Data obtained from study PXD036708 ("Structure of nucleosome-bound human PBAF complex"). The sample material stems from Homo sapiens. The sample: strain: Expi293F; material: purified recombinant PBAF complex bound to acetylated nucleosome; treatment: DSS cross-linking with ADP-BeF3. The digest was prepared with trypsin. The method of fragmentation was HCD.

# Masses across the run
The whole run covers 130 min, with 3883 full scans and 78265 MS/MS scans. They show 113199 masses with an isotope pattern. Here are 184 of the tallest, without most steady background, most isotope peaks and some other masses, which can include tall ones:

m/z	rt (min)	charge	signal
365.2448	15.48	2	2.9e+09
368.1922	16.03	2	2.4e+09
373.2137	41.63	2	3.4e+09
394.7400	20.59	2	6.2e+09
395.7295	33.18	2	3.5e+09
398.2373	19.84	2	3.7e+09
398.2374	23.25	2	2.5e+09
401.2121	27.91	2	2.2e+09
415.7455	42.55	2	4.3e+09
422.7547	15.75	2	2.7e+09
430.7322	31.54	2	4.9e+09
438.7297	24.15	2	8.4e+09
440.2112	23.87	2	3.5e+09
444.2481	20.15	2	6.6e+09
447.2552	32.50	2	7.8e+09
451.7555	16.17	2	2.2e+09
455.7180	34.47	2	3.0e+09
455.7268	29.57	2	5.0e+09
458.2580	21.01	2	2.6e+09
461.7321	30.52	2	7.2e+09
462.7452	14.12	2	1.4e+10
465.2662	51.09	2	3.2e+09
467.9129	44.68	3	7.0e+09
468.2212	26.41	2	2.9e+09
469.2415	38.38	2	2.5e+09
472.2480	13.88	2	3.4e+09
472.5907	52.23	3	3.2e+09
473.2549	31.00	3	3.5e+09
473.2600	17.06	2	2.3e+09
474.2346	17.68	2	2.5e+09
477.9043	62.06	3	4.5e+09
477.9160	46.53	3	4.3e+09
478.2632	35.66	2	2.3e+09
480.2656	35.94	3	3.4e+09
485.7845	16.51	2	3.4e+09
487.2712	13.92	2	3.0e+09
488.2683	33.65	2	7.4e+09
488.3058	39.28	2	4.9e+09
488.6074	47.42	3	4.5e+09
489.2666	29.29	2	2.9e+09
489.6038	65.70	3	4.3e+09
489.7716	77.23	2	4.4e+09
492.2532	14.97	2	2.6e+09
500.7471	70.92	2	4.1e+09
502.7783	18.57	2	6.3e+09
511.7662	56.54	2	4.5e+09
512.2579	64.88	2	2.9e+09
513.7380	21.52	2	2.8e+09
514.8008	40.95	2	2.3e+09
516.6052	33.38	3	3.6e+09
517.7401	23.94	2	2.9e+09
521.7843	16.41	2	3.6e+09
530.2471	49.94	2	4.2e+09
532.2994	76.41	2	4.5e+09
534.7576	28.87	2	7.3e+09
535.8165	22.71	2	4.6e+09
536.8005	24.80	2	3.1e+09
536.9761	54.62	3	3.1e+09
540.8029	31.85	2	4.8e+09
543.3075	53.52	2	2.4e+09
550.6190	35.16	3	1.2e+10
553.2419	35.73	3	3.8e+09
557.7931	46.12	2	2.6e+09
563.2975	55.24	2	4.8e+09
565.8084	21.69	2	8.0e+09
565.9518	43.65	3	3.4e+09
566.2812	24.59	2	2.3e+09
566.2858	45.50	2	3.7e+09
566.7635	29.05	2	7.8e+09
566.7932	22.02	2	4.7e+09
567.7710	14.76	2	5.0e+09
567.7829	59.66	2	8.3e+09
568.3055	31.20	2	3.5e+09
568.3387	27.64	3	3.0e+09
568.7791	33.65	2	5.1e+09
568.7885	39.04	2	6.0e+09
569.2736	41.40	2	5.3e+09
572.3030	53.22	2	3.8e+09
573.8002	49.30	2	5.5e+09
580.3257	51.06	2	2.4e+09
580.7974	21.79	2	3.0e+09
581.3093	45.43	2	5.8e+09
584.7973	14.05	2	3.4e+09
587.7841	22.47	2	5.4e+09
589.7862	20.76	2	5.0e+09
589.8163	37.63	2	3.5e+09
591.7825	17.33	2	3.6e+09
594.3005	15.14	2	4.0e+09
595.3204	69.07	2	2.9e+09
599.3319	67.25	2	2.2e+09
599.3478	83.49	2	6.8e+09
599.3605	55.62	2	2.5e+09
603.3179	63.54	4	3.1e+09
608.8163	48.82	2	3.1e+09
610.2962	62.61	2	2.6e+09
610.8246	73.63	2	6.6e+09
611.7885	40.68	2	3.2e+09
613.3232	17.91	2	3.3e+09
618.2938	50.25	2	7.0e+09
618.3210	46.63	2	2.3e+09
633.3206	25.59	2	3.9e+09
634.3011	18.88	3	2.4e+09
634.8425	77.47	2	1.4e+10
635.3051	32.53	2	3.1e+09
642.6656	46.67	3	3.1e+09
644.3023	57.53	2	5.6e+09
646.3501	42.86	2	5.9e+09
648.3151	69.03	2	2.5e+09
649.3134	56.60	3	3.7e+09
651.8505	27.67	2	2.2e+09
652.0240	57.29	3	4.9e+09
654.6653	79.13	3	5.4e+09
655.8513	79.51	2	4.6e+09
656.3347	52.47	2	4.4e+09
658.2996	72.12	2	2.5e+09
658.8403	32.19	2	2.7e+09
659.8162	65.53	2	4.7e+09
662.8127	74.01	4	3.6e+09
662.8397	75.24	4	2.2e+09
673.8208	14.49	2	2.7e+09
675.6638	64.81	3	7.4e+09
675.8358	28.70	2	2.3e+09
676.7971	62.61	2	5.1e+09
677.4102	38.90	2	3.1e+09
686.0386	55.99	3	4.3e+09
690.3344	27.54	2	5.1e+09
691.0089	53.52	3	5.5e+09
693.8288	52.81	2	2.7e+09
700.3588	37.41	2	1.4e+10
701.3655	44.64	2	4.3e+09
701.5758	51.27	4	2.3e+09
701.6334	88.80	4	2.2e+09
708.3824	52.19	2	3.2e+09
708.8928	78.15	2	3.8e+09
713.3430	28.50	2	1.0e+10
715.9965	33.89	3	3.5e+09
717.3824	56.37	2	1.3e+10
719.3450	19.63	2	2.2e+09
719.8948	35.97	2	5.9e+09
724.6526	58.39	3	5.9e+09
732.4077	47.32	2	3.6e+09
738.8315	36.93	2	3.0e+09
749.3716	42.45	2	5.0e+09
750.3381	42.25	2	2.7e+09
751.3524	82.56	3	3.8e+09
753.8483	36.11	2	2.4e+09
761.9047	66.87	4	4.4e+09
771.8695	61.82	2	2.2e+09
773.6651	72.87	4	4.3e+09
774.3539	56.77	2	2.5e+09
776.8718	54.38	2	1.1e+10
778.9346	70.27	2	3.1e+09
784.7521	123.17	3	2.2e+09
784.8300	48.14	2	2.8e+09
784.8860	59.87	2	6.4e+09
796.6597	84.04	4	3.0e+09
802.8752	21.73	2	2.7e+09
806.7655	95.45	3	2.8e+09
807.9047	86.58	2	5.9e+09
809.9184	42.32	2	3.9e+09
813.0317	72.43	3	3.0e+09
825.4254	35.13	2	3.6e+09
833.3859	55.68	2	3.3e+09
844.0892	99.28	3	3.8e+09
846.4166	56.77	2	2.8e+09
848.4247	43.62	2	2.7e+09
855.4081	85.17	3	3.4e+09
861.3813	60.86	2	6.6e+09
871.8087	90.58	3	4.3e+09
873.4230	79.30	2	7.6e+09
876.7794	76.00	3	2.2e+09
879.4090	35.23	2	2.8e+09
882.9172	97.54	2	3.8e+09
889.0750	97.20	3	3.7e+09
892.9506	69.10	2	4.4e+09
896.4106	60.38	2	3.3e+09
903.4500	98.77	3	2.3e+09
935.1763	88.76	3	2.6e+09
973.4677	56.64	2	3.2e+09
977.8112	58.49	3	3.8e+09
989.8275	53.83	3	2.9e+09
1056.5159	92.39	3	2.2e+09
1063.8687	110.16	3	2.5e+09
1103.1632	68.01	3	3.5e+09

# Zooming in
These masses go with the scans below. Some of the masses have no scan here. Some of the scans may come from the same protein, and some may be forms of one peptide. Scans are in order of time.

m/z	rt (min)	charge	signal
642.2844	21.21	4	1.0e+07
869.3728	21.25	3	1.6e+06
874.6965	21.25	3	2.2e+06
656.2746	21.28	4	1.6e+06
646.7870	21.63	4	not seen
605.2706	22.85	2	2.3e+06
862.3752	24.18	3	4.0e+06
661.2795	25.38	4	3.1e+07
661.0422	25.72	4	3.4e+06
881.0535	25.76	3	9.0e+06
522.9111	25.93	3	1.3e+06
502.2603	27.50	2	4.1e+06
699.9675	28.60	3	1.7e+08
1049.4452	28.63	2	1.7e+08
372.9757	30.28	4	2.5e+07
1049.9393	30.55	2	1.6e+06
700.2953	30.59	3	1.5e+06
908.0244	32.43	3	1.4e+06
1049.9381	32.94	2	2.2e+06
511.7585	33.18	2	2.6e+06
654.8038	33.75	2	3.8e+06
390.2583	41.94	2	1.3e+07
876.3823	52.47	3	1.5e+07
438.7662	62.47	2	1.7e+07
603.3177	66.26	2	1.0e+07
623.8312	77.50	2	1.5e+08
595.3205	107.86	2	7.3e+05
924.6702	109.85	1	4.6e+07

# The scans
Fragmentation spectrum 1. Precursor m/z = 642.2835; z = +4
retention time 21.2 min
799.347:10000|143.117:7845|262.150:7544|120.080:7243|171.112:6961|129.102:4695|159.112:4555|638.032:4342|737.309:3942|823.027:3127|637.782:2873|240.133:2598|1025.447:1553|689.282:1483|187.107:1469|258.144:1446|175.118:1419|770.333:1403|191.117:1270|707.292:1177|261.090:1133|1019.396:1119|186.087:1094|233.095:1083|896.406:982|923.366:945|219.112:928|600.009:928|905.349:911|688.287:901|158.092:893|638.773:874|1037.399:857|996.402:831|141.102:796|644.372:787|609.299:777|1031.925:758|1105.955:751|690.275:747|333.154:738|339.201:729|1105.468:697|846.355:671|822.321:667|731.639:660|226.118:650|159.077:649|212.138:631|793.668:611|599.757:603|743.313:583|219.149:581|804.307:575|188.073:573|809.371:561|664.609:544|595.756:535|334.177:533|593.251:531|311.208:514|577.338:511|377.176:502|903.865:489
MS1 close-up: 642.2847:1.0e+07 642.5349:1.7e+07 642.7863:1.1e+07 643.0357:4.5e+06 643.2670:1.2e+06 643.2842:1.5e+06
Labelled peaks: nothing assigned
Proposed sequence: no confident match

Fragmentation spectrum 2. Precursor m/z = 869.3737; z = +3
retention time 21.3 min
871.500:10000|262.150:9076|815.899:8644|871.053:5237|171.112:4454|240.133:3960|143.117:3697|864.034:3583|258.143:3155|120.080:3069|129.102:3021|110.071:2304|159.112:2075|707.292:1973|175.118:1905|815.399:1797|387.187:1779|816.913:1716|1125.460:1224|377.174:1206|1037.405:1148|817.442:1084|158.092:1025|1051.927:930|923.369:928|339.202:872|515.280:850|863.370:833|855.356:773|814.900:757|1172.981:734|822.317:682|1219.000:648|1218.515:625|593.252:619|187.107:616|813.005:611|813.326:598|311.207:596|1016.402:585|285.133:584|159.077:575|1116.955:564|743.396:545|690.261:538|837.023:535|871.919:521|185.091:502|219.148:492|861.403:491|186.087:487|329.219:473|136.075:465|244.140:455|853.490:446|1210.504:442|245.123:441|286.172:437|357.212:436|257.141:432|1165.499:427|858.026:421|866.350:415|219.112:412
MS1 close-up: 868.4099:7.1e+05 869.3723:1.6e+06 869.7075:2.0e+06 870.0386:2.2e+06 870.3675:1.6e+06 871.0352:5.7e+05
Labelled peaks:
ion	m/z
y1+ +R	175.118
y2+ +S	262.150
y3+ +D	377.174
y5+ +SE	593.252
y6+ +N	707.292
y7+ +D	822.317
y8+ +T	923.369
y9+ +N	1037.405
y10+ +K	1165.499
y15++	866.350
y18++ +NAD	1016.402
y19++ +A	1051.927
y20++ +F	1125.460
y22++ +SV	1218.515
b2+ +VA	171.112
b3+ +S	258.143
b4+ +V	357.212
b22++	1172.981
y1-NH3+	158.092
y2-H2O+	244.140
y2-NH3+	245.123
y6-NH3+	690.261
y20-NH3++	1116.955
b3-H2O+	240.133
b4-H2O+	339.202
a2+	143.117
a4+	329.219
parent-H2O+++	863.370
int. AS	159.077
int. SV-CO	159.112
int. AN	186.087
int. SV	187.107
int. FA	219.112
imm F	120.080
Proposed sequence: VASVFANADKGDDEKNTDNSEDSR + a sodium ion in place of a proton (+21.982 Da) (site open)
How sure: 90%
Source protein: Protein polybromo-1 (PBRM1, Q86U86)

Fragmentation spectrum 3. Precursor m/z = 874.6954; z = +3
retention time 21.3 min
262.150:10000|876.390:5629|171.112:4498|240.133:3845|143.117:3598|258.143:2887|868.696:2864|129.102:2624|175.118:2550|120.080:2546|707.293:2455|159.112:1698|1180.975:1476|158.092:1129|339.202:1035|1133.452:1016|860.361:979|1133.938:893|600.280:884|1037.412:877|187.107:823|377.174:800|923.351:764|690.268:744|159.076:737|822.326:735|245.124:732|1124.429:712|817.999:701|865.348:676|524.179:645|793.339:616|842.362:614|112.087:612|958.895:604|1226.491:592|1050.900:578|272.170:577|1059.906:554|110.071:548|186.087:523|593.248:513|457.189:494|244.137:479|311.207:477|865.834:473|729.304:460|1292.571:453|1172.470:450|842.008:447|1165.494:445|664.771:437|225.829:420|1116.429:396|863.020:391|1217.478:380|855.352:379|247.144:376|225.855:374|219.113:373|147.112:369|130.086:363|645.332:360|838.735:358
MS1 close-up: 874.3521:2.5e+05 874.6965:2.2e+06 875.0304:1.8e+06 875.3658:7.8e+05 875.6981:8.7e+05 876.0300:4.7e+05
Against scan 2, the neutral mass is about 15.97 Da heavier. Recurring here: that scan's y1+, y2+, y3+, y5+, y6+, y7+, y9+ and y10+. Shifted by that mass, divided by the ion's charge: scan 2's b22++ to 1180.975, y19++ to 1059.906, y20++ to 1133.452, y22++ to 1226.491.
Labelled peaks:
ion	m/z
y1+ +R	175.118
y2+ +S	262.150
y3+ +D	377.174
y5+ +SE	593.248
y6+ +N	707.293
y7+ +D	822.326
y9+ +NT	1037.412
y10+ +K	1165.494
y15++	855.352
y19++	1059.906
y20++ +F	1133.452
y22++ +SV	1226.491
y22+++	817.999
b2+ +VA	171.112
b3+ +S	258.143
b13++	664.771
b14++ +E	729.304
b15++ +K	793.339
b22++	1180.975
y1-NH3+	158.092
y2-H2O+	244.137
y2-NH3+	245.124
y6-NH3+	690.268
y19-H2O++	1050.900
y20-H2O++	1124.429
y22-H2O++	1217.478
b3-H2O+	240.133
b4-H2O+	339.202
b22-NH3++	1172.470
a2+	143.117
parent-H2O+++	868.696
int. AS	159.076
int. SV-CO	159.112
int. AN	186.087
int. SV	187.107
int. FA	219.113
int. VF	247.144
imm R-NH3	112.087
imm F	120.080
Proposed sequence: VASVFANADKGDDEKNTDNSEDSR and a calcium ion in place of two protons (+37.947 Da), position not fixed by the fragments
How sure: 90%
Source protein: Protein polybromo-1 (PBRM1, Q86U86)

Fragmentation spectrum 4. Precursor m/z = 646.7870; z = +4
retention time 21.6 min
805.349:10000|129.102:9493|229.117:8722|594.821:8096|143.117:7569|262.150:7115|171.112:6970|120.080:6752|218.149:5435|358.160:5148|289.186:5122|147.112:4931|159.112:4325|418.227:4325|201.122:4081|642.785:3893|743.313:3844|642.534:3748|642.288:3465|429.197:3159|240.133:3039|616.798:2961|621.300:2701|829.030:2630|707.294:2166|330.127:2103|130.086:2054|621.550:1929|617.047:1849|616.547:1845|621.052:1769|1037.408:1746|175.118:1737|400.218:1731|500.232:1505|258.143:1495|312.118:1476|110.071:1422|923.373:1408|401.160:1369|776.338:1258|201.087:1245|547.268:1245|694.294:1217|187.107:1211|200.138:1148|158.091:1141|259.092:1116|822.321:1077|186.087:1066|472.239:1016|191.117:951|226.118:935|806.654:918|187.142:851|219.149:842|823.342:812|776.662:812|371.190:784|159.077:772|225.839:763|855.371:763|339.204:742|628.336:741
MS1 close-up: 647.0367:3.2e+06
Against scan 2, the neutral mass is about 21.98 Da lighter. Shared peaks include scan 2's b2+, b3+, y1+, y2+, y6+, y7+, y8+ and y9+. Shifted by that mass, divided by the ion's charge: that scan's y15++ to 855.371.
Labelled peaks:
ion	m/z
y1+ +R	175.118
y2+ +S	262.150
y6+	707.294
y7+ +D	822.321
y8+ +T	923.373
y9+ +N	1037.408
y15++	855.371
y19+++	694.294
y20+++ +F	743.313
y21+++ +V	776.338
y22+++ +S	805.349
y23+++ +A	829.030
b2+ +VA	171.112
b3+ +S	258.143
y1-NH3+	158.091
b3-H2O+	240.133
b4-H2O+	339.204
a2+	143.117
parent-H2O++++	642.288
parent-NH3++++	642.534
imm F	120.080
parent-NH3++++ isotope	642.785
Proposed sequence: VASVFANADKGDDEKNTDNSEDSR
How sure: 99%
Source protein: Protein polybromo-1 (PBRM1, Q86U86)

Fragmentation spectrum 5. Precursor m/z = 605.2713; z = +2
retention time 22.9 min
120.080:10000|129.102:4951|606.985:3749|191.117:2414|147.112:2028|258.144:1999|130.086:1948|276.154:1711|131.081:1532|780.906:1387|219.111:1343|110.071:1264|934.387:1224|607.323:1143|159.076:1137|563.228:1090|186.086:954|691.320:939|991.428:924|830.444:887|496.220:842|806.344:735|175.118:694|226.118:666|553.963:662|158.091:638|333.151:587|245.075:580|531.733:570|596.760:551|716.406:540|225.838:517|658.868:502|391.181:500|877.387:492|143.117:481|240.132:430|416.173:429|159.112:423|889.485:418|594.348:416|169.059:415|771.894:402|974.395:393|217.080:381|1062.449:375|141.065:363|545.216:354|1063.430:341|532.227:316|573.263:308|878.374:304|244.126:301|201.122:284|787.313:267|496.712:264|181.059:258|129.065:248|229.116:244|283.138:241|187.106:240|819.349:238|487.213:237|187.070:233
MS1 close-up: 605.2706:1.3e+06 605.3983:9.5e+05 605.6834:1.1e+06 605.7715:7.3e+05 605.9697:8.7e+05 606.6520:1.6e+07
Labelled peaks:
ion	m/z
y1+ +K	147.112
y2+ +E	276.154
y3+ +D	391.181
y5+ +GD	563.228
y6+ +K	691.320
y7+ +D	806.344
y8+ +A	877.387
y9+ +N	991.428
y9++	496.220
y10+ +A	1062.449
y10++	531.733
b2+ +FA	219.111
b3+ +N	333.151
b8+	819.349
b9+ +D	934.387
b10+ +E	1063.430
y1-H2O+	129.102
y1-NH3+	130.086
y2-H2O+	258.144
y5-H2O+	545.216
y9-NH3+	974.395
y9-H2O++	487.213
a2+	191.117
parent-NH3++	596.760
int. AN-CO	158.091
int. AD-CO	159.076
int. AN	186.086
int. AD	187.070
int. DE-CO	217.080
int. DK	244.126
int. DE	245.075
int. DKGD	416.173
imm F	120.080
Proposed sequence: FANADKGDDEK
How sure: 99%
Source protein: Protein polybromo-1 (PBRM1, Q86U86)

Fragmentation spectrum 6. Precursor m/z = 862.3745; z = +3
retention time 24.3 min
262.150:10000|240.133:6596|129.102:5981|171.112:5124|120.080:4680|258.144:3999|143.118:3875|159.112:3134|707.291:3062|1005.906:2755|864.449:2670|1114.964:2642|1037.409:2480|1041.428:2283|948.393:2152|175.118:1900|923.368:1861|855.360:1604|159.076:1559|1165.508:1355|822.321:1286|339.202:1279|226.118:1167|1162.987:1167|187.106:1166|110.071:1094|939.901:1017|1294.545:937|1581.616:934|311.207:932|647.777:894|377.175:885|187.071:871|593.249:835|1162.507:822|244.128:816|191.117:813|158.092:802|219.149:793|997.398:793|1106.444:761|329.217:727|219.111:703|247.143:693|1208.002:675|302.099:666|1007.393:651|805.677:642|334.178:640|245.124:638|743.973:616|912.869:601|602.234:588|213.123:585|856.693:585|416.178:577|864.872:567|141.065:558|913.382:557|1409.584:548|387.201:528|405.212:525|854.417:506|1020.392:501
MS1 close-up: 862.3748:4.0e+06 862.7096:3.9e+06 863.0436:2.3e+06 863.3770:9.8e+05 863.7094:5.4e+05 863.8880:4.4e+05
Relative to scan 4, this peptide measures about 0.98 Da heavier. Shared peaks include scan 4's b3+, y1+, y2+, y6+, y7+, y8+, y9+ and y15++. Shifted by that mass, divided by the ion's charge: scan 4's y22+++ to 805.677.
Labelled peaks:
ion	m/z
y1+ +R	175.118
y2+ +S	262.150
y3+ +D	377.175
y5+ +SE	593.249
y6+ +N	707.291
y7+ +D	822.321
y8+ +T	923.368
y9+ +N	1037.409
y10+ +K	1165.508
y11+ +E	1294.545
y11++	647.777
y12+ +D	1409.584
y14+ +GD	1581.616
y15++ +K	855.360
y16++ +D	912.869
y17++ +A	948.393
y18++ +N[Deamidated]	1005.906
y19++ +A	1041.428
y20++ +F	1114.964
y22++ +SV	1208.002
y22+++	805.677
b2+ +VA	171.112
b3+ +S	258.144
y1-NH3+	158.092
y2-NH3+	245.124
y9-NH3+	1020.392
y18-NH3++	997.398
y20-NH3++	1106.444
b3-H2O+	240.133
b4-H2O+	339.202
a2+	143.118
parent-NH3+++	856.693
int. AS-H2O	141.065
int. AS	159.076
int. SV-CO	159.112
int. AN[Deamidated]	187.071
int. SV	187.106
int. FA-CO	191.117
int. FA	219.111
int. VF-CO	219.149
int. DK	244.128
int. VF	247.143
int. N[Deamidated]AD	302.099
int. ASVF	405.212
int. DKGD	416.178
imm F	120.080
Proposed sequence: VASVFAN[Deamidated]ADKGDDEKNTDNSEDSR
How sure: 99%
Source protein: Protein polybromo-1 (PBRM1, Q86U86)

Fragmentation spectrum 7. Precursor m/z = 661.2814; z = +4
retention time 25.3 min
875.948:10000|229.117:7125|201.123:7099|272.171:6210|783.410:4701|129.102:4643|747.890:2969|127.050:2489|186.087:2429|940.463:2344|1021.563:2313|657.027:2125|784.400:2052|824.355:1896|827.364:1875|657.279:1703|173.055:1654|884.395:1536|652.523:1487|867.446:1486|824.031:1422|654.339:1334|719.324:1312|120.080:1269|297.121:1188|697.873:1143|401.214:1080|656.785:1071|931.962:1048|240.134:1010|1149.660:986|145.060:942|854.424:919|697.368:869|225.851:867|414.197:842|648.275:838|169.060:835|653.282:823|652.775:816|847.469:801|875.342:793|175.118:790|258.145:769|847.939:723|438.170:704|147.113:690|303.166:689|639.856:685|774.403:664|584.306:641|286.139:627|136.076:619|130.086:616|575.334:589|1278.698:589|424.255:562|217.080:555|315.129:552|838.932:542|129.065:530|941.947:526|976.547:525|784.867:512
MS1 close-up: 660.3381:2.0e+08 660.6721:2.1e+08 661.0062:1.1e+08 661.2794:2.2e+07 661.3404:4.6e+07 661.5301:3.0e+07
Labelled peaks:
ion	m/z
y1+ +K	147.113
y12++	719.324
y14++ +SE	827.364
y15++ +N	884.395
y21+++	824.031
b2+ +GD	173.055
b8+	875.342
b8++	438.170
y1-H2O+	129.102
y1-NH3+	130.086
y2-H2O+	258.145
a2+	145.060
parent-H2O++++	656.785
parent-NH3++++	657.027
imm F	120.080
parent-NH3++++ isotope	657.279
Proposed sequence: GDDEKNTDNSEDSRAEDNFNLEK
How sure: 60%
Other contenders: something else (40%)
Source protein: Protein polybromo-1 (PBRM1, Q86U86), if the peptide is right

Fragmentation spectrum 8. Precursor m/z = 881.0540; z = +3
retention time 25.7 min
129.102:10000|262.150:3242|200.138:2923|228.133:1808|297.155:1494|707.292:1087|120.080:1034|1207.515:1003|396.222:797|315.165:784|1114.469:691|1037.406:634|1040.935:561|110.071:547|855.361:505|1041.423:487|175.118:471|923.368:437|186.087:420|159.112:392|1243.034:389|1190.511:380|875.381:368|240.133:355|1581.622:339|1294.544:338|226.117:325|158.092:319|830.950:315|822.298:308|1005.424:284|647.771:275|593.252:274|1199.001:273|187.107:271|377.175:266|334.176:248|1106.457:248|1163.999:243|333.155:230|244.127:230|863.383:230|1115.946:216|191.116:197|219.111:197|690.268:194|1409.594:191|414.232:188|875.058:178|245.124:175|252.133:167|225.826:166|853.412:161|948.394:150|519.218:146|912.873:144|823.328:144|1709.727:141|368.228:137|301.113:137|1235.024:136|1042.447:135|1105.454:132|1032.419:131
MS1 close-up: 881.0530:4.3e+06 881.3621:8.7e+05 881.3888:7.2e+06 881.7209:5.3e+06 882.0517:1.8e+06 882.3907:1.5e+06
Compared with scan 4, this peptide measures about 57.02 Da heavier. The peaks in common include scan 4's y1+, y2+, y6+, y8+, y9+ and y15++. Moved by the same mass: scan 4's b2+ to 228.133, b3+ to 315.165.
Labelled peaks:
ion	m/z
y1+ +R	175.118
y2+ +S	262.150
y3+ +D	377.175
y5+ +SE	593.252
y6+ +N	707.292
y8+ +TD	923.368
y9+ +N	1037.406
y11+ +EK	1294.544
y11++	647.771
y14+ +GDD	1581.622
y15+ +K	1709.727
y15++	855.361
y16++ +D	912.873
y17++ +A	948.394
y18++ +N	1005.424
y19++ +A	1040.935
y20++ +F	1114.469
y21++ +V	1163.999
y22++ +S	1207.515
y23++ +A	1243.034
b2+ +[Carbamidomethyl]-VA	228.133
b3+ +S	315.165
b4+ +V	414.232
b22++	1190.511
y1-NH3+	158.092
y2-NH3+	245.124
y6-NH3+	690.268
y19-NH3++	1032.419
y20-H2O++	1105.454
y22-NH3++	1199.001
b3-H2O+	297.155
b4-H2O+	396.222
a1+	129.102
a2+	200.138
parent-H2O+++	875.058
parent-NH3+++	875.381
int. SV-CO	159.112
int. AN	186.087
int. SV	187.107
int. FA-CO	191.116
int. FA	219.111
int. DK	244.127
int. NAD	301.113
int. FAN	333.155
int. SVF	334.176
imm F	120.080
Proposed sequence: [Carbamidomethyl]-VASVFANADKGDDEKNTDNSEDSR
How sure: 85%
Other contenders: something else (15%)
Source protein: Protein polybromo-1 (PBRM1, Q86U86)

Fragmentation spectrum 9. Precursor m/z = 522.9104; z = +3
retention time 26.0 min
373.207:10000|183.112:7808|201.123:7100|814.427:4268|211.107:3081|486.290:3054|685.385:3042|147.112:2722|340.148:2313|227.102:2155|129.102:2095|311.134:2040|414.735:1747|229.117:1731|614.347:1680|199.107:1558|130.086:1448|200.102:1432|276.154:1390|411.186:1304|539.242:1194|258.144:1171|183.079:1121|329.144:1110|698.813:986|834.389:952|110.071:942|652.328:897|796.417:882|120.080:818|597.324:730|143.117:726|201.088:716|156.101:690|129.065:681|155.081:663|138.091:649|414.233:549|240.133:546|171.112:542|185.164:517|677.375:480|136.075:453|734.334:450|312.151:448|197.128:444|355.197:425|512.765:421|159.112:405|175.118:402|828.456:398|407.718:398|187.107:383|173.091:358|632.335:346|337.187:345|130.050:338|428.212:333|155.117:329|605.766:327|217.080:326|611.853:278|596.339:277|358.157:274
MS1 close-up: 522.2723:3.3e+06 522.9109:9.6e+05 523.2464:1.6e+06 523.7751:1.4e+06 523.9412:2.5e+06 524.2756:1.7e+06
Against scan 6, this peptide measures about 1018.39 Da lighter. Recurring here: that scan's b2+ and b3+. Shifted by that mass, divided by the ion's charge: that scan's y10+ to 147.112 (y1+ here), y11+ to 276.154 (y2+ here), y20++ to 605.766 (y11++ here), y22++ to 698.813 (y13++ here).
Labelled peaks:
ion	m/z
y1+ +K	147.112
y2+ +E	276.154
y11++	605.766
y13++ +SV	698.813
y14++ +A	734.334
b2+ +VA	171.112
b3+ +S	258.144
y1-H2O+	129.102
y1-NH3+	130.086
b3-H2O+	240.133
a2+	143.117
imm F	120.080
Proposed sequence: VASVFAN[Deamidated]ADKGDDEK
How sure: 60%
Other contenders: something else (40%)
Source protein: Protein polybromo-1 (PBRM1, Q86U86), if the peptide is right

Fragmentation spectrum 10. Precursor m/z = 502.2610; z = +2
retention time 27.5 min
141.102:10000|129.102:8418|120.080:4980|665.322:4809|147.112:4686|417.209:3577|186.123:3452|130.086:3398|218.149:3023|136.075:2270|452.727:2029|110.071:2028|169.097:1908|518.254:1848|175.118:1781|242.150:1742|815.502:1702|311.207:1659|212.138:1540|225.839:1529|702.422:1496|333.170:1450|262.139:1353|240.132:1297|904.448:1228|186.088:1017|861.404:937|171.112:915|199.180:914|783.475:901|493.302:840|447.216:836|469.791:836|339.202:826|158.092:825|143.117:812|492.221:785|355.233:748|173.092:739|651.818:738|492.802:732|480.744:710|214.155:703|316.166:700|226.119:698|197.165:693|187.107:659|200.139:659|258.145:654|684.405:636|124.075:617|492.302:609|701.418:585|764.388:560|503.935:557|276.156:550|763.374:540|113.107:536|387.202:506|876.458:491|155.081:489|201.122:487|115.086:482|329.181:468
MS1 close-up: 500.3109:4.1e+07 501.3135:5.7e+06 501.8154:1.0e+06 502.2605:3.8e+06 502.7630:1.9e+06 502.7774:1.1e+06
Labelled peaks:
ion	m/z
y1+ +K	147.112
y2+ +D	262.139
y3+ +A	333.170
y4+ +N	447.216
y5+ +A	518.254
y6+ +F	665.322
y7+ +V	764.388
y8++ +S[Dehydrated]	417.209
y9+ +A	904.448
y9++	452.727
b2+ +VA	171.112
b3+ +S[Dehydrated]	240.132
b4+ +V	339.202
y1-H2O+	129.102
y1-NH3+	130.086
a2+	143.117
a3+	212.138
a4+	311.207
int. S[Dehydrated]VF	316.166
int. AS[Dehydrated]VF	387.202
imm F	120.080
Proposed sequence: VAS[Dehydrated]VFANADK
How sure: 90%
Source protein: Protein polybromo-1 (PBRM1, Q86U86)

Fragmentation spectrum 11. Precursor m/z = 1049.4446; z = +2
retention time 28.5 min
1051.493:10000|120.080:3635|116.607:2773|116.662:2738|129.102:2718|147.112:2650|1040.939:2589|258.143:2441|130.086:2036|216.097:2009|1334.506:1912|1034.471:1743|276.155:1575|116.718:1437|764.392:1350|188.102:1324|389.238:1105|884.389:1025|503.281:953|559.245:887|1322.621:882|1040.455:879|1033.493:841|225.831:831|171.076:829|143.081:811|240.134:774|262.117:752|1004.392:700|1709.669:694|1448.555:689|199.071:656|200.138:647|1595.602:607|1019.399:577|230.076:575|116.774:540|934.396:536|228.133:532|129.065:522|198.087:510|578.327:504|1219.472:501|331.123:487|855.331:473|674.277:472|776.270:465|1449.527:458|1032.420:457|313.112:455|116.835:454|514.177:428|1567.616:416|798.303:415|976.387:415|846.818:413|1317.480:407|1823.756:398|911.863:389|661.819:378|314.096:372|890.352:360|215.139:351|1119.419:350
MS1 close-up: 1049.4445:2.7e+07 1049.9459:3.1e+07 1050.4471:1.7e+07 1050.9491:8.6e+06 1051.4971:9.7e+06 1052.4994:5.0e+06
Labelled peaks:
ion	m/z
y1+ +K	147.112
y2+ +E	276.155
y3+ +L	389.238
y4+ +N	503.281
y6+ +NF	764.392
y11+	1322.621
y11++	661.819
y15++	884.389
b2+ +NT	216.097
b3+ +D	331.123
b7+	776.270
b9+ +SR	1019.399
b11+ +AE	1219.472
b12+ +D	1334.506
b13+ +N	1448.555
b14+ +F	1595.602
b14++	798.303
b15+ +N	1709.669
b15++	855.331
b17++ +LE	976.387
y1-H2O+	129.102
y1-NH3+	130.086
y2-H2O+	258.143
b2-H2O+	198.087
b2-NH3+	199.071
b3-H2O+	313.112
b3-NH3+	314.096
b12-NH3+	1317.480
b15-NH3++	846.818
a2+	188.102
a14+	1567.616
parent-NH3++	1040.939
int. NL-CO	200.138
int. NL	228.133
int. DN	230.076
int. NF	262.117
imm F	120.080
Proposed sequence: NTDNSEDSRAEDNFNLEK
How sure: 99%
Source protein: Protein polybromo-1 (PBRM1, Q86U86)

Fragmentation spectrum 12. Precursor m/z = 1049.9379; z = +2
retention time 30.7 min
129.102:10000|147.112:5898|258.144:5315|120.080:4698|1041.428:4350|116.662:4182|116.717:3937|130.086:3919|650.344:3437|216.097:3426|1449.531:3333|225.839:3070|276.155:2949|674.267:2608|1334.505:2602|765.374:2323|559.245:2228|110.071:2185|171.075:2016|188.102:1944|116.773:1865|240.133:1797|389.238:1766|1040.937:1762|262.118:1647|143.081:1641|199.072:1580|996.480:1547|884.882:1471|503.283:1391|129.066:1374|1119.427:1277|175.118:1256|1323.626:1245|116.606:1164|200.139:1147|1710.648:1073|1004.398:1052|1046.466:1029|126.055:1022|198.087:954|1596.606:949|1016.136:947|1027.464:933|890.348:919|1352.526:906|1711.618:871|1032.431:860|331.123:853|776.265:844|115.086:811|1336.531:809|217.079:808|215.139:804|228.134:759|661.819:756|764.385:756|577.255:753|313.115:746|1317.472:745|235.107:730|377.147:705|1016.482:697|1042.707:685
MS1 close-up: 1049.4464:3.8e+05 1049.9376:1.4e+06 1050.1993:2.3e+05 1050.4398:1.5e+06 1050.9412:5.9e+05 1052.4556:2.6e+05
Against scan 11, the neutral mass is about 0.99 Da heavier. The peaks in common include scan 11's b2+, b3+, b7+, b12+, y1+, y2+, y3+ and y4+. Moved by the same mass: that scan's b13+ to 1449.531, b14+ to 1596.606, b15+ to 1710.648, y6+ to 765.374, y11+ to 1323.626.
Labelled peaks:
ion	m/z
y1+ +K	147.112
y2+ +E	276.155
y3+ +L	389.238
y4+ +N	503.283
y5+ +F	650.344
y6+ +N[Deamidated]	765.374
y11+	1323.626
y15++	884.882
b2+ +NT	216.097
b3+ +D	331.123
b7+	776.265
b12+	1334.505
b13+ +N[Deamidated]	1449.531
b14+ +F	1596.606
b15+ +N	1710.648
y1-H2O+	129.102
y1-NH3+	130.086
y2-H2O+	258.144
b2-H2O+	198.087
b2-NH3+	199.072
b3-H2O+	313.115
b12-NH3+	1317.472
a2+	188.102
parent-H2O++	1040.937
parent-NH3++	1041.428
int. NL-CO	200.139
int. NL	228.134
int. FN	262.118
int. N[Deamidated]FN	377.147
imm F	120.080
Proposed sequence: NTDNSEDSRAEDN[Deamidated]FNLEK
How sure: 99%
Source protein: Protein polybromo-1 (PBRM1, Q86U86)

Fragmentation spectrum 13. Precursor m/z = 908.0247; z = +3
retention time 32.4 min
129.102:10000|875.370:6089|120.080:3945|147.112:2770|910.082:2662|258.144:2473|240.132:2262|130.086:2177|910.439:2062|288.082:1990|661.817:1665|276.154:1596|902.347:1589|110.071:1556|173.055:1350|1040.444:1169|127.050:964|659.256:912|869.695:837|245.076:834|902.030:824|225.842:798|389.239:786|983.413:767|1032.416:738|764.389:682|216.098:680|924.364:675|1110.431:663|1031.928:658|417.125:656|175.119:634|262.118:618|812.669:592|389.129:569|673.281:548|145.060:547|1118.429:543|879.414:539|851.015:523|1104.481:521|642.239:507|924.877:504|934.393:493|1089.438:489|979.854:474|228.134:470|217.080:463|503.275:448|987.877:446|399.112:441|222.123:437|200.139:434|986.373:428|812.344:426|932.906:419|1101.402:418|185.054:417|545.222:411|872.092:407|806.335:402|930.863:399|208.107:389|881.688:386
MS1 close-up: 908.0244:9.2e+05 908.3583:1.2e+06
Against scan 11, this peptide measures about 624.18 Da heavier. Shared peaks include scan 11's y1+, y2+, y3+, y4+, y6+ and y11++.
Labelled peaks:
ion	m/z
y1+ +K	147.112
y2+ +E	276.154
y3+ +L	389.239
y4+ +N	503.275
y6+ +NF	764.389
y7+ +D	879.414
y11++	661.817
y15++	924.364
y17++ +TD	1032.416
y18++ +N	1089.438
b2+ +GD	173.055
b3+ +D	288.082
b4+ +E	417.125
b5+ +K	545.222
b6+ +N	659.256
b17++	979.854
y1-H2O+	129.102
y1-NH3+	130.086
y2-H2O+	258.144
y16-H3PO4++	932.906
y17-H3PO4++	983.413
y18-H3PO4++	1040.444
y19-H3PO4++	1104.481
b4-H2O+	399.112
b6-NH3+	642.239
b17-H3PO4++	930.863
b18-H3PO4++	987.877
b19-H2O++	1101.402
b20-H3PO4++	1118.429
a2+	145.060
a4+	389.129
parent-H3PO4+++	875.370
parent-H2O+++	902.030
parent-NH3+++	902.347
int. NL-CO	200.139
int. NT	216.098
int. TD	217.080
int. NL	228.134
int. DE	245.076
int. NF	262.118
imm F	120.080
Proposed sequence: GDDEKNTDNS[Phospho]EDSRAEDNFNLEK
How sure: 90%
Source protein: Protein polybromo-1 (PBRM1, Q86U86)

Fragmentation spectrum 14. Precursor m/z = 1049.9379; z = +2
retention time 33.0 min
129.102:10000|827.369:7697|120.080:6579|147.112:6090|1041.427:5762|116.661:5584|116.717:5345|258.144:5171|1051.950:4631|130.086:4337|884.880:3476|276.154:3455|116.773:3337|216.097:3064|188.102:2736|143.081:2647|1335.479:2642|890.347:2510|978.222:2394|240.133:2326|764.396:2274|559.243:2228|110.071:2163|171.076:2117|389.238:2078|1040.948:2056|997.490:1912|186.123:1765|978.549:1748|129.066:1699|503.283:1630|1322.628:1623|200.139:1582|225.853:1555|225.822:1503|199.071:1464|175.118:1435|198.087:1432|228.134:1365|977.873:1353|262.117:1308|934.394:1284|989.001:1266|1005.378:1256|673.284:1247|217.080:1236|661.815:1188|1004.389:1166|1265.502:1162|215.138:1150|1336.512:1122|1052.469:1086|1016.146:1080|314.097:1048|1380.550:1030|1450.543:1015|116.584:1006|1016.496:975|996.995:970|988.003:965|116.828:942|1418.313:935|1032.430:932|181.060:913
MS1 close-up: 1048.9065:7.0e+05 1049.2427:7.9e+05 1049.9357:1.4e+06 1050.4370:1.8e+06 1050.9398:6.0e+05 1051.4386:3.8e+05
Same precursor as scan 12, but 2 min later. A modification may sit on another residue here, which would move the fragments between the two sites. The peaks in common include scan 12's b2+, y1+, y2+, y3+, y4+ and y15++.
Labelled peaks:
ion	m/z
y1+ +K	147.112
y2+ +E	276.154
y3+ +L	389.238
y4+ +N	503.283
y6+ +NF	764.396
y11+	1322.628
y11++	661.815
y14++ +SED	827.369
y15++ +N[Deamidated]	884.880
b2+ +NT	216.097
b12+	1335.479
y1-H2O+	129.102
y1-NH3+	130.086
y2-H2O+	258.144
b2-H2O+	198.087
b2-NH3+	199.071
b3-NH3+	314.097
a2+	188.102
parent-NH3++	1041.427
int. NL-CO	200.139
int. TD	217.080
int. NL	228.134
int. NF	262.117
imm F	120.080
Proposed sequence: NTDN[Deamidated]SEDSRAEDNFNLEK
How sure: 95%
Source protein: Protein polybromo-1 (PBRM1, Q86U86)

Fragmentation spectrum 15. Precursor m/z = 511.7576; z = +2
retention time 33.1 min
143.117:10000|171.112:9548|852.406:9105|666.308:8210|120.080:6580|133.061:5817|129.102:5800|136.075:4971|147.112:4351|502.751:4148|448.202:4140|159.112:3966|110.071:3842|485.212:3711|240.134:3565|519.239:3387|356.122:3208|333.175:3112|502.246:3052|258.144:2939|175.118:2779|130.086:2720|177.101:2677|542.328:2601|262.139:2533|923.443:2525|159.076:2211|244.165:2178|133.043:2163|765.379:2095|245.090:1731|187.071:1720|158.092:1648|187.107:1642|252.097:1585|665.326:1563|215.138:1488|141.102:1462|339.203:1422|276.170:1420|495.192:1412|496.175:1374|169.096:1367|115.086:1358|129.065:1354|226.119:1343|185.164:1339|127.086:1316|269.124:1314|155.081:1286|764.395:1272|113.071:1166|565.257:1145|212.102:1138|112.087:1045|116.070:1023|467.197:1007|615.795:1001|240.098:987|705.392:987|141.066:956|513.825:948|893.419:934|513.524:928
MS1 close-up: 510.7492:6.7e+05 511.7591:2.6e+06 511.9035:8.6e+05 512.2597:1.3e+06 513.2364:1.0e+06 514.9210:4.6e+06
Relative to scan 10, the neutral mass is about 18.99 Da heavier. The peaks in common include that scan's b2+, y1+, y2+ and y3+. Shifted by that mass: scan 10's y9+ to 923.443.
Labelled peaks:
ion	m/z
y1+ +K	147.112
y2+ +D	262.139
y3+ +A	333.175
y4+ +N[Deamidated]	448.202
y5+ +A	519.239
y6+ +F	666.308
y7+ +V	765.379
y8+ +S	852.406
y9+ +A	923.443
b2+ +VA	171.112
b3+ +S	258.144
y1-H2O+	129.102
y1-NH3+	130.086
b3-H2O+	240.134
b4-H2O+	339.203
a2+	143.117
parent-H2O++	502.751
int. AS-H2O	141.066
int. AS	159.076
int. SV-CO	159.112
int. SV-H2O	169.096
int. AN[Deamidated]	187.071
int. SV	187.107
imm F	120.080
Proposed sequence: VASVFAN[Deamidated]ADK
How sure: 99%
Source protein: Protein polybromo-1 (PBRM1, Q86U86)

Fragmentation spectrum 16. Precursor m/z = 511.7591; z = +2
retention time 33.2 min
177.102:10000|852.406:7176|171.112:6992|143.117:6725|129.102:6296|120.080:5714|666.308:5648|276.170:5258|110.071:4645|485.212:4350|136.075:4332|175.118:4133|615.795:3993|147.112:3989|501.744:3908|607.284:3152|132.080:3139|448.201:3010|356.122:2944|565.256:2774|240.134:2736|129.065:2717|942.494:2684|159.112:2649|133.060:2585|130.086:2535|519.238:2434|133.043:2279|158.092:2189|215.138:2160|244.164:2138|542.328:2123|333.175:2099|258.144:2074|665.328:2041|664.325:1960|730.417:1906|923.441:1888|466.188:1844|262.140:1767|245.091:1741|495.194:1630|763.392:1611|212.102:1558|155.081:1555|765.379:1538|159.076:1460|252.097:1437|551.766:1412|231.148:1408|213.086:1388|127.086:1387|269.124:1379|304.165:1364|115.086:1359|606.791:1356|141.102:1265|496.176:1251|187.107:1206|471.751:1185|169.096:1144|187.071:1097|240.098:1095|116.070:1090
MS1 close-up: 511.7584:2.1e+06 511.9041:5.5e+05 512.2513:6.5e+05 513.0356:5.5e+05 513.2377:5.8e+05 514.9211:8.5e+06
The same precursor as scan 15 and at about the same time. Shared peaks include that scan's y2+, y3+, y4+, y5+, y6+, y7+, y8+ and y9+.
Labelled peaks:
ion	m/z
y1+ +K	147.112
y2+ +D	262.140
y3+ +A	333.175
y4+ +N[Deamidated]	448.201
y5+ +A	519.238
y6+ +F	666.308
y7+ +V	765.379
y8+ +S	852.406
y9+ +A	923.441
b2+ +VA	171.112
b3+ +S	258.144
y1-H2O+	129.102
y1-NH3+	130.086
b3-H2O+	240.134
a2+	143.117
imm F	120.080
Proposed sequence: VASVFAN[Deamidated]ADK
How sure: 99%
Source protein: Protein polybromo-1 (PBRM1, Q86U86)

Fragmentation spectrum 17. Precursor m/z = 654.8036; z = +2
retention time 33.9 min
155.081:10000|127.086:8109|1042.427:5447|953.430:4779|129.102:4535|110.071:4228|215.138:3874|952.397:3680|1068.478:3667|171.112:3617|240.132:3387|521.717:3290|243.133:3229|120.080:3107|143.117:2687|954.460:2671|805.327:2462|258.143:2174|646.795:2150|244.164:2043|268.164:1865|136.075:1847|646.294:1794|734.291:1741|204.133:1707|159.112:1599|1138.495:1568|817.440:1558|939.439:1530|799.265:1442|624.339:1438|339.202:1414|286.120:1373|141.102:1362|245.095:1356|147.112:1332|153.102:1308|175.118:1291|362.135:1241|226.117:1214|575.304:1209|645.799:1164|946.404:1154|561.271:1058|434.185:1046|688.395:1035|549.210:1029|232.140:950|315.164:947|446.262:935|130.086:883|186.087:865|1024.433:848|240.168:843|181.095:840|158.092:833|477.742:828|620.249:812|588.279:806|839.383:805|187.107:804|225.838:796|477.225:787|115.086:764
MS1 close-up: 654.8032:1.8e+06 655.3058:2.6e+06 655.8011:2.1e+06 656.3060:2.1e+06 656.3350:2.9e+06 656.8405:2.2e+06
Compared with scan 16, the neutral mass is about 286.09 Da heavier. The peaks in common include scan 16's b2+ and b3+. Shifted by that mass: that scan's y4+ to 734.291 (y7+ here), y5+ to 805.327 (y8+ here), y6+ to 952.397 (y9+ here), y8+ to 1138.495 (y11+ here).
Labelled peaks:
ion	m/z
y4+	434.185
y5+ +D	549.210
y6+ +A	620.249
y7+ +N	734.291
y8+ +A	805.327
y9+ +F	952.397
y11+ +SV	1138.495
b2+ +VA	171.112
b3+ +S	258.143
b12++	588.279
b2-H2O+	153.102
b3-H2O+	240.132
b4-H2O+	339.202
a2+	143.117
parent-H2O++	645.799
parent-NH3++	646.294
int. ADK	315.164
imm F	120.080
parent-NH3++ isotope	646.795
Proposed sequence: VASVFANADKGDD
How sure: 99%
Source protein: Protein polybromo-1 (PBRM1, Q86U86)

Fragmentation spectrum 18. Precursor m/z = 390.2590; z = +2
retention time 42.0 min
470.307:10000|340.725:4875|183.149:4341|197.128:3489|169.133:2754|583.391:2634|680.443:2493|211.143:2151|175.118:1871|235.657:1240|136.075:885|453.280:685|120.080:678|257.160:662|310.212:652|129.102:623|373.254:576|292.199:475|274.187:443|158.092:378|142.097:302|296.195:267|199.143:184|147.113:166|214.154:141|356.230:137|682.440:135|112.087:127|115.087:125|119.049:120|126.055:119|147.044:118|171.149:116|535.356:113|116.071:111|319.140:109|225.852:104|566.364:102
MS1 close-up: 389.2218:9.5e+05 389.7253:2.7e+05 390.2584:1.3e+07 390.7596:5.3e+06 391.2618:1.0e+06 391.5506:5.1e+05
Labelled peaks:
ion	m/z
y1+ +R	175.118
y2+ +V	274.187
y3+ +V	373.254
y4+ +P	470.307
y4++	235.657
y5+ +L	583.391
y5++	292.199
y6+ +P	680.443
y6++	340.725
b2+ +VP	197.128
b3+ +L	310.212
y1-NH3+	158.092
y2-NH3+	257.160
y3-NH3+	356.230
y4-NH3+	453.280
y5-NH3+	566.364
a2+	169.133
int. VV-CO	171.149
int. PL-CO	183.149
int. VV	199.143
int. PL	211.143
int. PVV	296.195
imm R-NH3	112.087
Proposed sequence: VPLPVVR
How sure: 99%
Source protein: Protein polybromo-1 (PBRM1, Q86U86)

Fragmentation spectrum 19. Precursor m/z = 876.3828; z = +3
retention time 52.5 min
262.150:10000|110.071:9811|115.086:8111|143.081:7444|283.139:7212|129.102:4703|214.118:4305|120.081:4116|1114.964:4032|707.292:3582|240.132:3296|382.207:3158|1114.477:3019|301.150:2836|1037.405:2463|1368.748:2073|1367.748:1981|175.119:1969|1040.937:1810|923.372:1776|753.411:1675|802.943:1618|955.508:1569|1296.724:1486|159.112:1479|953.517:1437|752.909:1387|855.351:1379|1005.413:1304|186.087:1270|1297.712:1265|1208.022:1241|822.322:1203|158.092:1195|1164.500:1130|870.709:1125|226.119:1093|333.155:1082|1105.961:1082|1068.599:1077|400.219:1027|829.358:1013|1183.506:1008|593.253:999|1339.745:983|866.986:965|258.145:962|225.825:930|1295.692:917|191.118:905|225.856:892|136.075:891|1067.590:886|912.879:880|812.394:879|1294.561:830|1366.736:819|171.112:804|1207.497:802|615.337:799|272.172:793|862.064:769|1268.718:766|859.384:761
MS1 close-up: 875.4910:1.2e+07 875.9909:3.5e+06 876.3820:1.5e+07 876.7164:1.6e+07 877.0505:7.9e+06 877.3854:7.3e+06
Against scan 8, this peptide measures about 14.01 Da lighter. Recurring here: that scan's y8+, y9+, y11+, y15++, y16++, y18++, y19++ and y20++. Shifted by that mass, divided by the ion's charge: scan 8's b2+ to 214.118, b3+ to 301.150, b4+ to 400.219, b22++ to 1183.506.
Labelled peaks:
ion	m/z
y1+ +R	175.119
y2+ +S	262.150
y5+ +SED	593.253
y6+ +N	707.292
y7+ +D	822.322
y8+ +T	923.372
y9+ +N	1037.405
y11+ +EK	1294.561
y15++	855.351
y16++ +D	912.879
y18++ +NA	1005.413
y19++ +A	1040.937
y20++ +F	1114.477
b1+ +[Carbamyl]-V	143.081
b2+ +A	214.118
b3+ +S	301.150
b4+ +V	400.219
b22++	1183.506
y1-NH3+	158.092
y20-NH3++	1105.961
b3-H2O+	283.139
b4-H2O+	382.207
a1+	115.086
parent-NH3+++	870.709
int. AN	186.087
int. EK-H2O	240.132
int. EK	258.145
int. FAN	333.155
imm F	120.081
Proposed sequence: [Carbamyl]-VASVFANADKGDDEKNTDNSEDSR
How sure: 90%
Source protein: Protein polybromo-1 (PBRM1, Q86U86)

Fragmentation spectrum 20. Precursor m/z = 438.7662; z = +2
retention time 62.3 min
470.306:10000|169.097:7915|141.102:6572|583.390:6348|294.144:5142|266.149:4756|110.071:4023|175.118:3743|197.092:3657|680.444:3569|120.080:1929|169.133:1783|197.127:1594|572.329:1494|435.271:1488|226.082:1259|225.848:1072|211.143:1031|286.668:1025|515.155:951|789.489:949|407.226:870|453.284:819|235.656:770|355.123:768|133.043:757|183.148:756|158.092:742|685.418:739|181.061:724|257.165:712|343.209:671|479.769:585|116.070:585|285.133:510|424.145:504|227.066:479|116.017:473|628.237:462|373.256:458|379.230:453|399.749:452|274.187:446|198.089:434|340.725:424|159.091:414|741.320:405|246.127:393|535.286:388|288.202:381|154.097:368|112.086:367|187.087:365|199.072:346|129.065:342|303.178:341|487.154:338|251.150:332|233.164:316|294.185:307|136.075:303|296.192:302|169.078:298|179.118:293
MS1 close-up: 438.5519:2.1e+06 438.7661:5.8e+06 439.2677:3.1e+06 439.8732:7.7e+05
Against scan 18, this peptide measures about 97.01 Da heavier. Recurring here: scan 18's y1+, y2+, y3+, y4+, y4++, y5+, y6+ and y6++. Moved by the same mass: that scan's b2+ to 294.144 (b3+ here), b3+ to 407.226 (b4+ here).
Labelled peaks:
ion	m/z
y1+ +R	175.118
y2+ +V	274.187
y3+ +V	373.256
y4+ +P	470.306
y4++	235.656
y5+ +L	583.390
y6+ +P	680.444
y6++	340.725
b2+ +D[Dehydrated]V	197.092
b3+ +P	294.144
b4+ +L	407.226
y1-NH3+	158.092
y4-NH3+	453.284
a2+	169.097
a3+	266.149
a4+	379.230
int. VP-CO	169.133
int. PL-CO	183.148
int. VP	197.127
int. PL	211.143
imm R-NH3	112.086
Proposed sequence: D[Dehydrated]VPLPVVR
How sure: 90%
Source protein: Protein polybromo-1 (PBRM1, Q86U86)

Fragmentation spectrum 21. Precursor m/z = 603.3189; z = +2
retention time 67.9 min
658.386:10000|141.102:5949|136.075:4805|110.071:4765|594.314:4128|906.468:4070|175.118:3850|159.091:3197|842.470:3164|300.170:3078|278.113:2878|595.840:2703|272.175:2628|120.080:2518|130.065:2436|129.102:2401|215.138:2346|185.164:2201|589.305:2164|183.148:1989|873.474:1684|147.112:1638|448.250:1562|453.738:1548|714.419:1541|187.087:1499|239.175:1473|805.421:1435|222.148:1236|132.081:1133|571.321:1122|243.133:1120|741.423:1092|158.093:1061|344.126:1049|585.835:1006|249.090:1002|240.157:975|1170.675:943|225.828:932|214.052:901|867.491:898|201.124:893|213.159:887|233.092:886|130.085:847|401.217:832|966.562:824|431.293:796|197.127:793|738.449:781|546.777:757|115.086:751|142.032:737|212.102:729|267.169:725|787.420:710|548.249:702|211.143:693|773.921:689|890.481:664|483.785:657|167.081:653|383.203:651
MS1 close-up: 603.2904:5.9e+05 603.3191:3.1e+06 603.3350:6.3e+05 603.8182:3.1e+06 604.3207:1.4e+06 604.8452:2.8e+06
Labelled peaks:
ion	m/z
y1+ +R	175.118
y4+ +SSV	448.250
y6+ +PI	658.386
y7+ +M[Oxidation]	805.421
y8+ +T	906.468
y8++	453.738
y9++ +W	546.777
b2+ +LW	300.170
b3+ +T	401.217
b4+ +M[Oxidation]	548.249
y1-NH3+	158.093
y7-CH4SO+	741.423
y8-CH4SO+	842.470
b3-H2O+	383.203
a2+	272.175
parent-CH4SO++	571.321
parent-H2O++	594.314
imm W	159.091
Proposed sequence: LWTM[Oxidation]PISSVR
How sure: 99%
Source protein: Protein polybromo-1 (PBRM1, Q86U86)

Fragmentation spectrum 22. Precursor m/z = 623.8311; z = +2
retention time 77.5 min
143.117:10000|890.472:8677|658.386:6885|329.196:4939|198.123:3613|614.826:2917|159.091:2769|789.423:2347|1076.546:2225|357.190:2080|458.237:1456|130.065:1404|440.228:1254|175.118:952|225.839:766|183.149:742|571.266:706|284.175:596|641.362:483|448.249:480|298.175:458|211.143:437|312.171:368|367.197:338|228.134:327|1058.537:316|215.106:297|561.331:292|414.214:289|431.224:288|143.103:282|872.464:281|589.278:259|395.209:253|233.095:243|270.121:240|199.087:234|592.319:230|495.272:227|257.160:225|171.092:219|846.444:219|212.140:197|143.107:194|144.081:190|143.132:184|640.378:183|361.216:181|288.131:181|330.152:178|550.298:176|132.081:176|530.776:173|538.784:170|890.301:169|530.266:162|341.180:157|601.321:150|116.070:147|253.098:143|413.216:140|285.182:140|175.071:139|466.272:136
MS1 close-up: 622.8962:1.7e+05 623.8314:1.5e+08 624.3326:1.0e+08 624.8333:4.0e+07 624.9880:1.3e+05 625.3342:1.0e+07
Compared with scan 21, the neutral mass is about 41.02 Da heavier. The peaks in common include scan 21's y1+, y4+ and y6+. Moved by the same mass: scan 21's b4+ to 589.278.
Labelled peaks:
ion	m/z
y1+ +R	175.118
y3+ +SV	361.216
y4+ +S	448.249
y5+ +I	561.331
y6+ +P	658.386
y7+ +M	789.423
y8+ +T	890.472
y9+ +W	1076.546
y9++	538.784
b2+ +[Carbamidomethyl]-LW	357.190
b3+ +T	458.237
b4+ +M	589.278
y2-NH3+	257.160
y4-NH3+	431.224
y6-H2O+	640.378
y6-NH3+	641.362
y8-H2O+	872.464
y9-H2O+	1058.537
y9-NH3++	530.266
b3-H2O+	440.228
b4-H2O+	571.266
a1+	143.117
a2+	329.196
parent-H2O++	614.826
int. SS	175.071
int. PI-CO	183.149
int. PI	211.143
int. TM	233.095
int. WT-H2O	270.121
int. WT	288.131
int. PIS	298.175
imm W	159.091
Proposed sequence: [Carbamidomethyl]-LWTMPISSVR
How sure: 85%
Other contenders: something else (15%)
Source protein: Protein polybromo-1 (PBRM1, Q86U86)

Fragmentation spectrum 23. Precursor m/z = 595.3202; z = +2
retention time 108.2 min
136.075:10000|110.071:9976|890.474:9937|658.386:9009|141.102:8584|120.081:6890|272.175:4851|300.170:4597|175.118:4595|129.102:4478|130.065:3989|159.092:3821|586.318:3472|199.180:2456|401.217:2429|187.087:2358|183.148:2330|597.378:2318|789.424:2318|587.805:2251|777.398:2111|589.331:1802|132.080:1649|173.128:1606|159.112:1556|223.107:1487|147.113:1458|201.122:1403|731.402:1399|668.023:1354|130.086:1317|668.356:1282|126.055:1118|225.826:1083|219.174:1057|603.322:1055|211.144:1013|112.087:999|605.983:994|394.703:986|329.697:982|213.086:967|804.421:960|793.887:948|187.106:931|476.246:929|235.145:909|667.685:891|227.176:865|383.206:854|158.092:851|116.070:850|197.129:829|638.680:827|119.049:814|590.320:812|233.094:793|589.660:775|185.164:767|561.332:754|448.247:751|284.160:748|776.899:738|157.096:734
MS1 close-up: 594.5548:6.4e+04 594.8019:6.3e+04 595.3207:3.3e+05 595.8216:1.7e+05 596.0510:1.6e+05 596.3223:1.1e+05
Relative to scan 22, this peptide measures about 57.02 Da lighter. Shared peaks include scan 22's y1+, y4+, y5+, y6+, y7+ and y8+. Moved by the same mass: that scan's b2+ to 300.170, b3+ to 401.217.
Labelled peaks:
ion	m/z
y1+ +R	175.118
y4+ +SSV	448.247
y5+ +I	561.332
y6+ +P	658.386
y6++	329.697
y7+ +M	789.424
y8+ +T	890.474
b2+ +LW	300.170
b3+ +T	401.217
y1-NH3+	158.092
b3-H2O+	383.206
a2+	272.175
parent-H2O++	586.318
imm R-NH3	112.087
imm W	159.092
Proposed sequence: LWTMPISSVR
How sure: 99%
Source protein: Protein polybromo-1 (PBRM1, Q86U86)

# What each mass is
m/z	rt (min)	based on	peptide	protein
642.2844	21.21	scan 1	unknown	-
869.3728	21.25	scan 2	VASVFANADKGDDEKNTDNSEDSR, carrying a sodium ion in place of a proton (+21.982 Da) at an undetermined site	PBRM1
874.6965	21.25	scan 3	VASVFANADKGDDEKNTDNSEDSR plus a calcium ion in place of two protons (+37.947 Da), site not determined	PBRM1
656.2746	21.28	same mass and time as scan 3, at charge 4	VASVFANADKGDDEKNTDNSEDSR with a calcium ion in place of two protons (+37.947 Da); the site is not settled	PBRM1
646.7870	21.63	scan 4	VASVFANADKGDDEKNTDNSEDSR	PBRM1
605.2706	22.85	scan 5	FANADKGDDEK	PBRM1
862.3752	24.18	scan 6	VASVFAN[Deamidated]ADKGDDEKNTDNSEDSR	PBRM1
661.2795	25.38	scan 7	GDDEKNTDNSEDSRAEDNFNLEK (uncertain)	PBRM1, if the peptide is right
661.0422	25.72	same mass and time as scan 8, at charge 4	[Carbamidomethyl]-VASVFANADKGDDEKNTDNSEDSR	PBRM1
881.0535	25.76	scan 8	[Carbamidomethyl]-VASVFANADKGDDEKNTDNSEDSR	PBRM1
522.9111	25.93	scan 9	VASVFAN[Deamidated]ADKGDDEK (uncertain)	PBRM1, if the peptide is right
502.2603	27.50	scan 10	VAS[Dehydrated]VFANADK	PBRM1
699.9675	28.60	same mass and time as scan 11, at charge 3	NTDNSEDSRAEDNFNLEK	PBRM1
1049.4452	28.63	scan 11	NTDNSEDSRAEDNFNLEK	PBRM1
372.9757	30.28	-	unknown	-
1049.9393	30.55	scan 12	NTDNSEDSRAEDN[Deamidated]FNLEK	PBRM1
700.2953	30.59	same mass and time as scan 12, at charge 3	NTDNSEDSRAEDN[Deamidated]FNLEK	PBRM1
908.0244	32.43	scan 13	GDDEKNTDNS[Phospho]EDSRAEDNFNLEK	PBRM1
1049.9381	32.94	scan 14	NTDN[Deamidated]SEDSRAEDNFNLEK	PBRM1
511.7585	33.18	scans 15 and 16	VASVFAN[Deamidated]ADK	PBRM1
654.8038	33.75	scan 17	VASVFANADKGDD	PBRM1
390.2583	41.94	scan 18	VPLPVVR	PBRM1
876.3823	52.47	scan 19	[Carbamyl]-VASVFANADKGDDEKNTDNSEDSR	PBRM1
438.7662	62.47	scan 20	D[Dehydrated]VPLPVVR	PBRM1
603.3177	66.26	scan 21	LWTM[Oxidation]PISSVR	PBRM1
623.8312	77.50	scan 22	[Carbamidomethyl]-LWTMPISSVR	PBRM1
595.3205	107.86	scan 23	LWTMPISSVR	PBRM1
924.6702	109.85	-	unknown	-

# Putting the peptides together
- Scans 2, 3, 4, 5, 6, 8, 10, 11, 12, 13, 14, 15, 16, 17, 18, 19, 20, 21, 22 and 23: 9 peptides of Protein polybromo-1 (PBRM1, Q86U86). These scans cover residues 1075-1084 and 1089-1129 of its 1689 residues. Scans 7 and 9 may belong here too.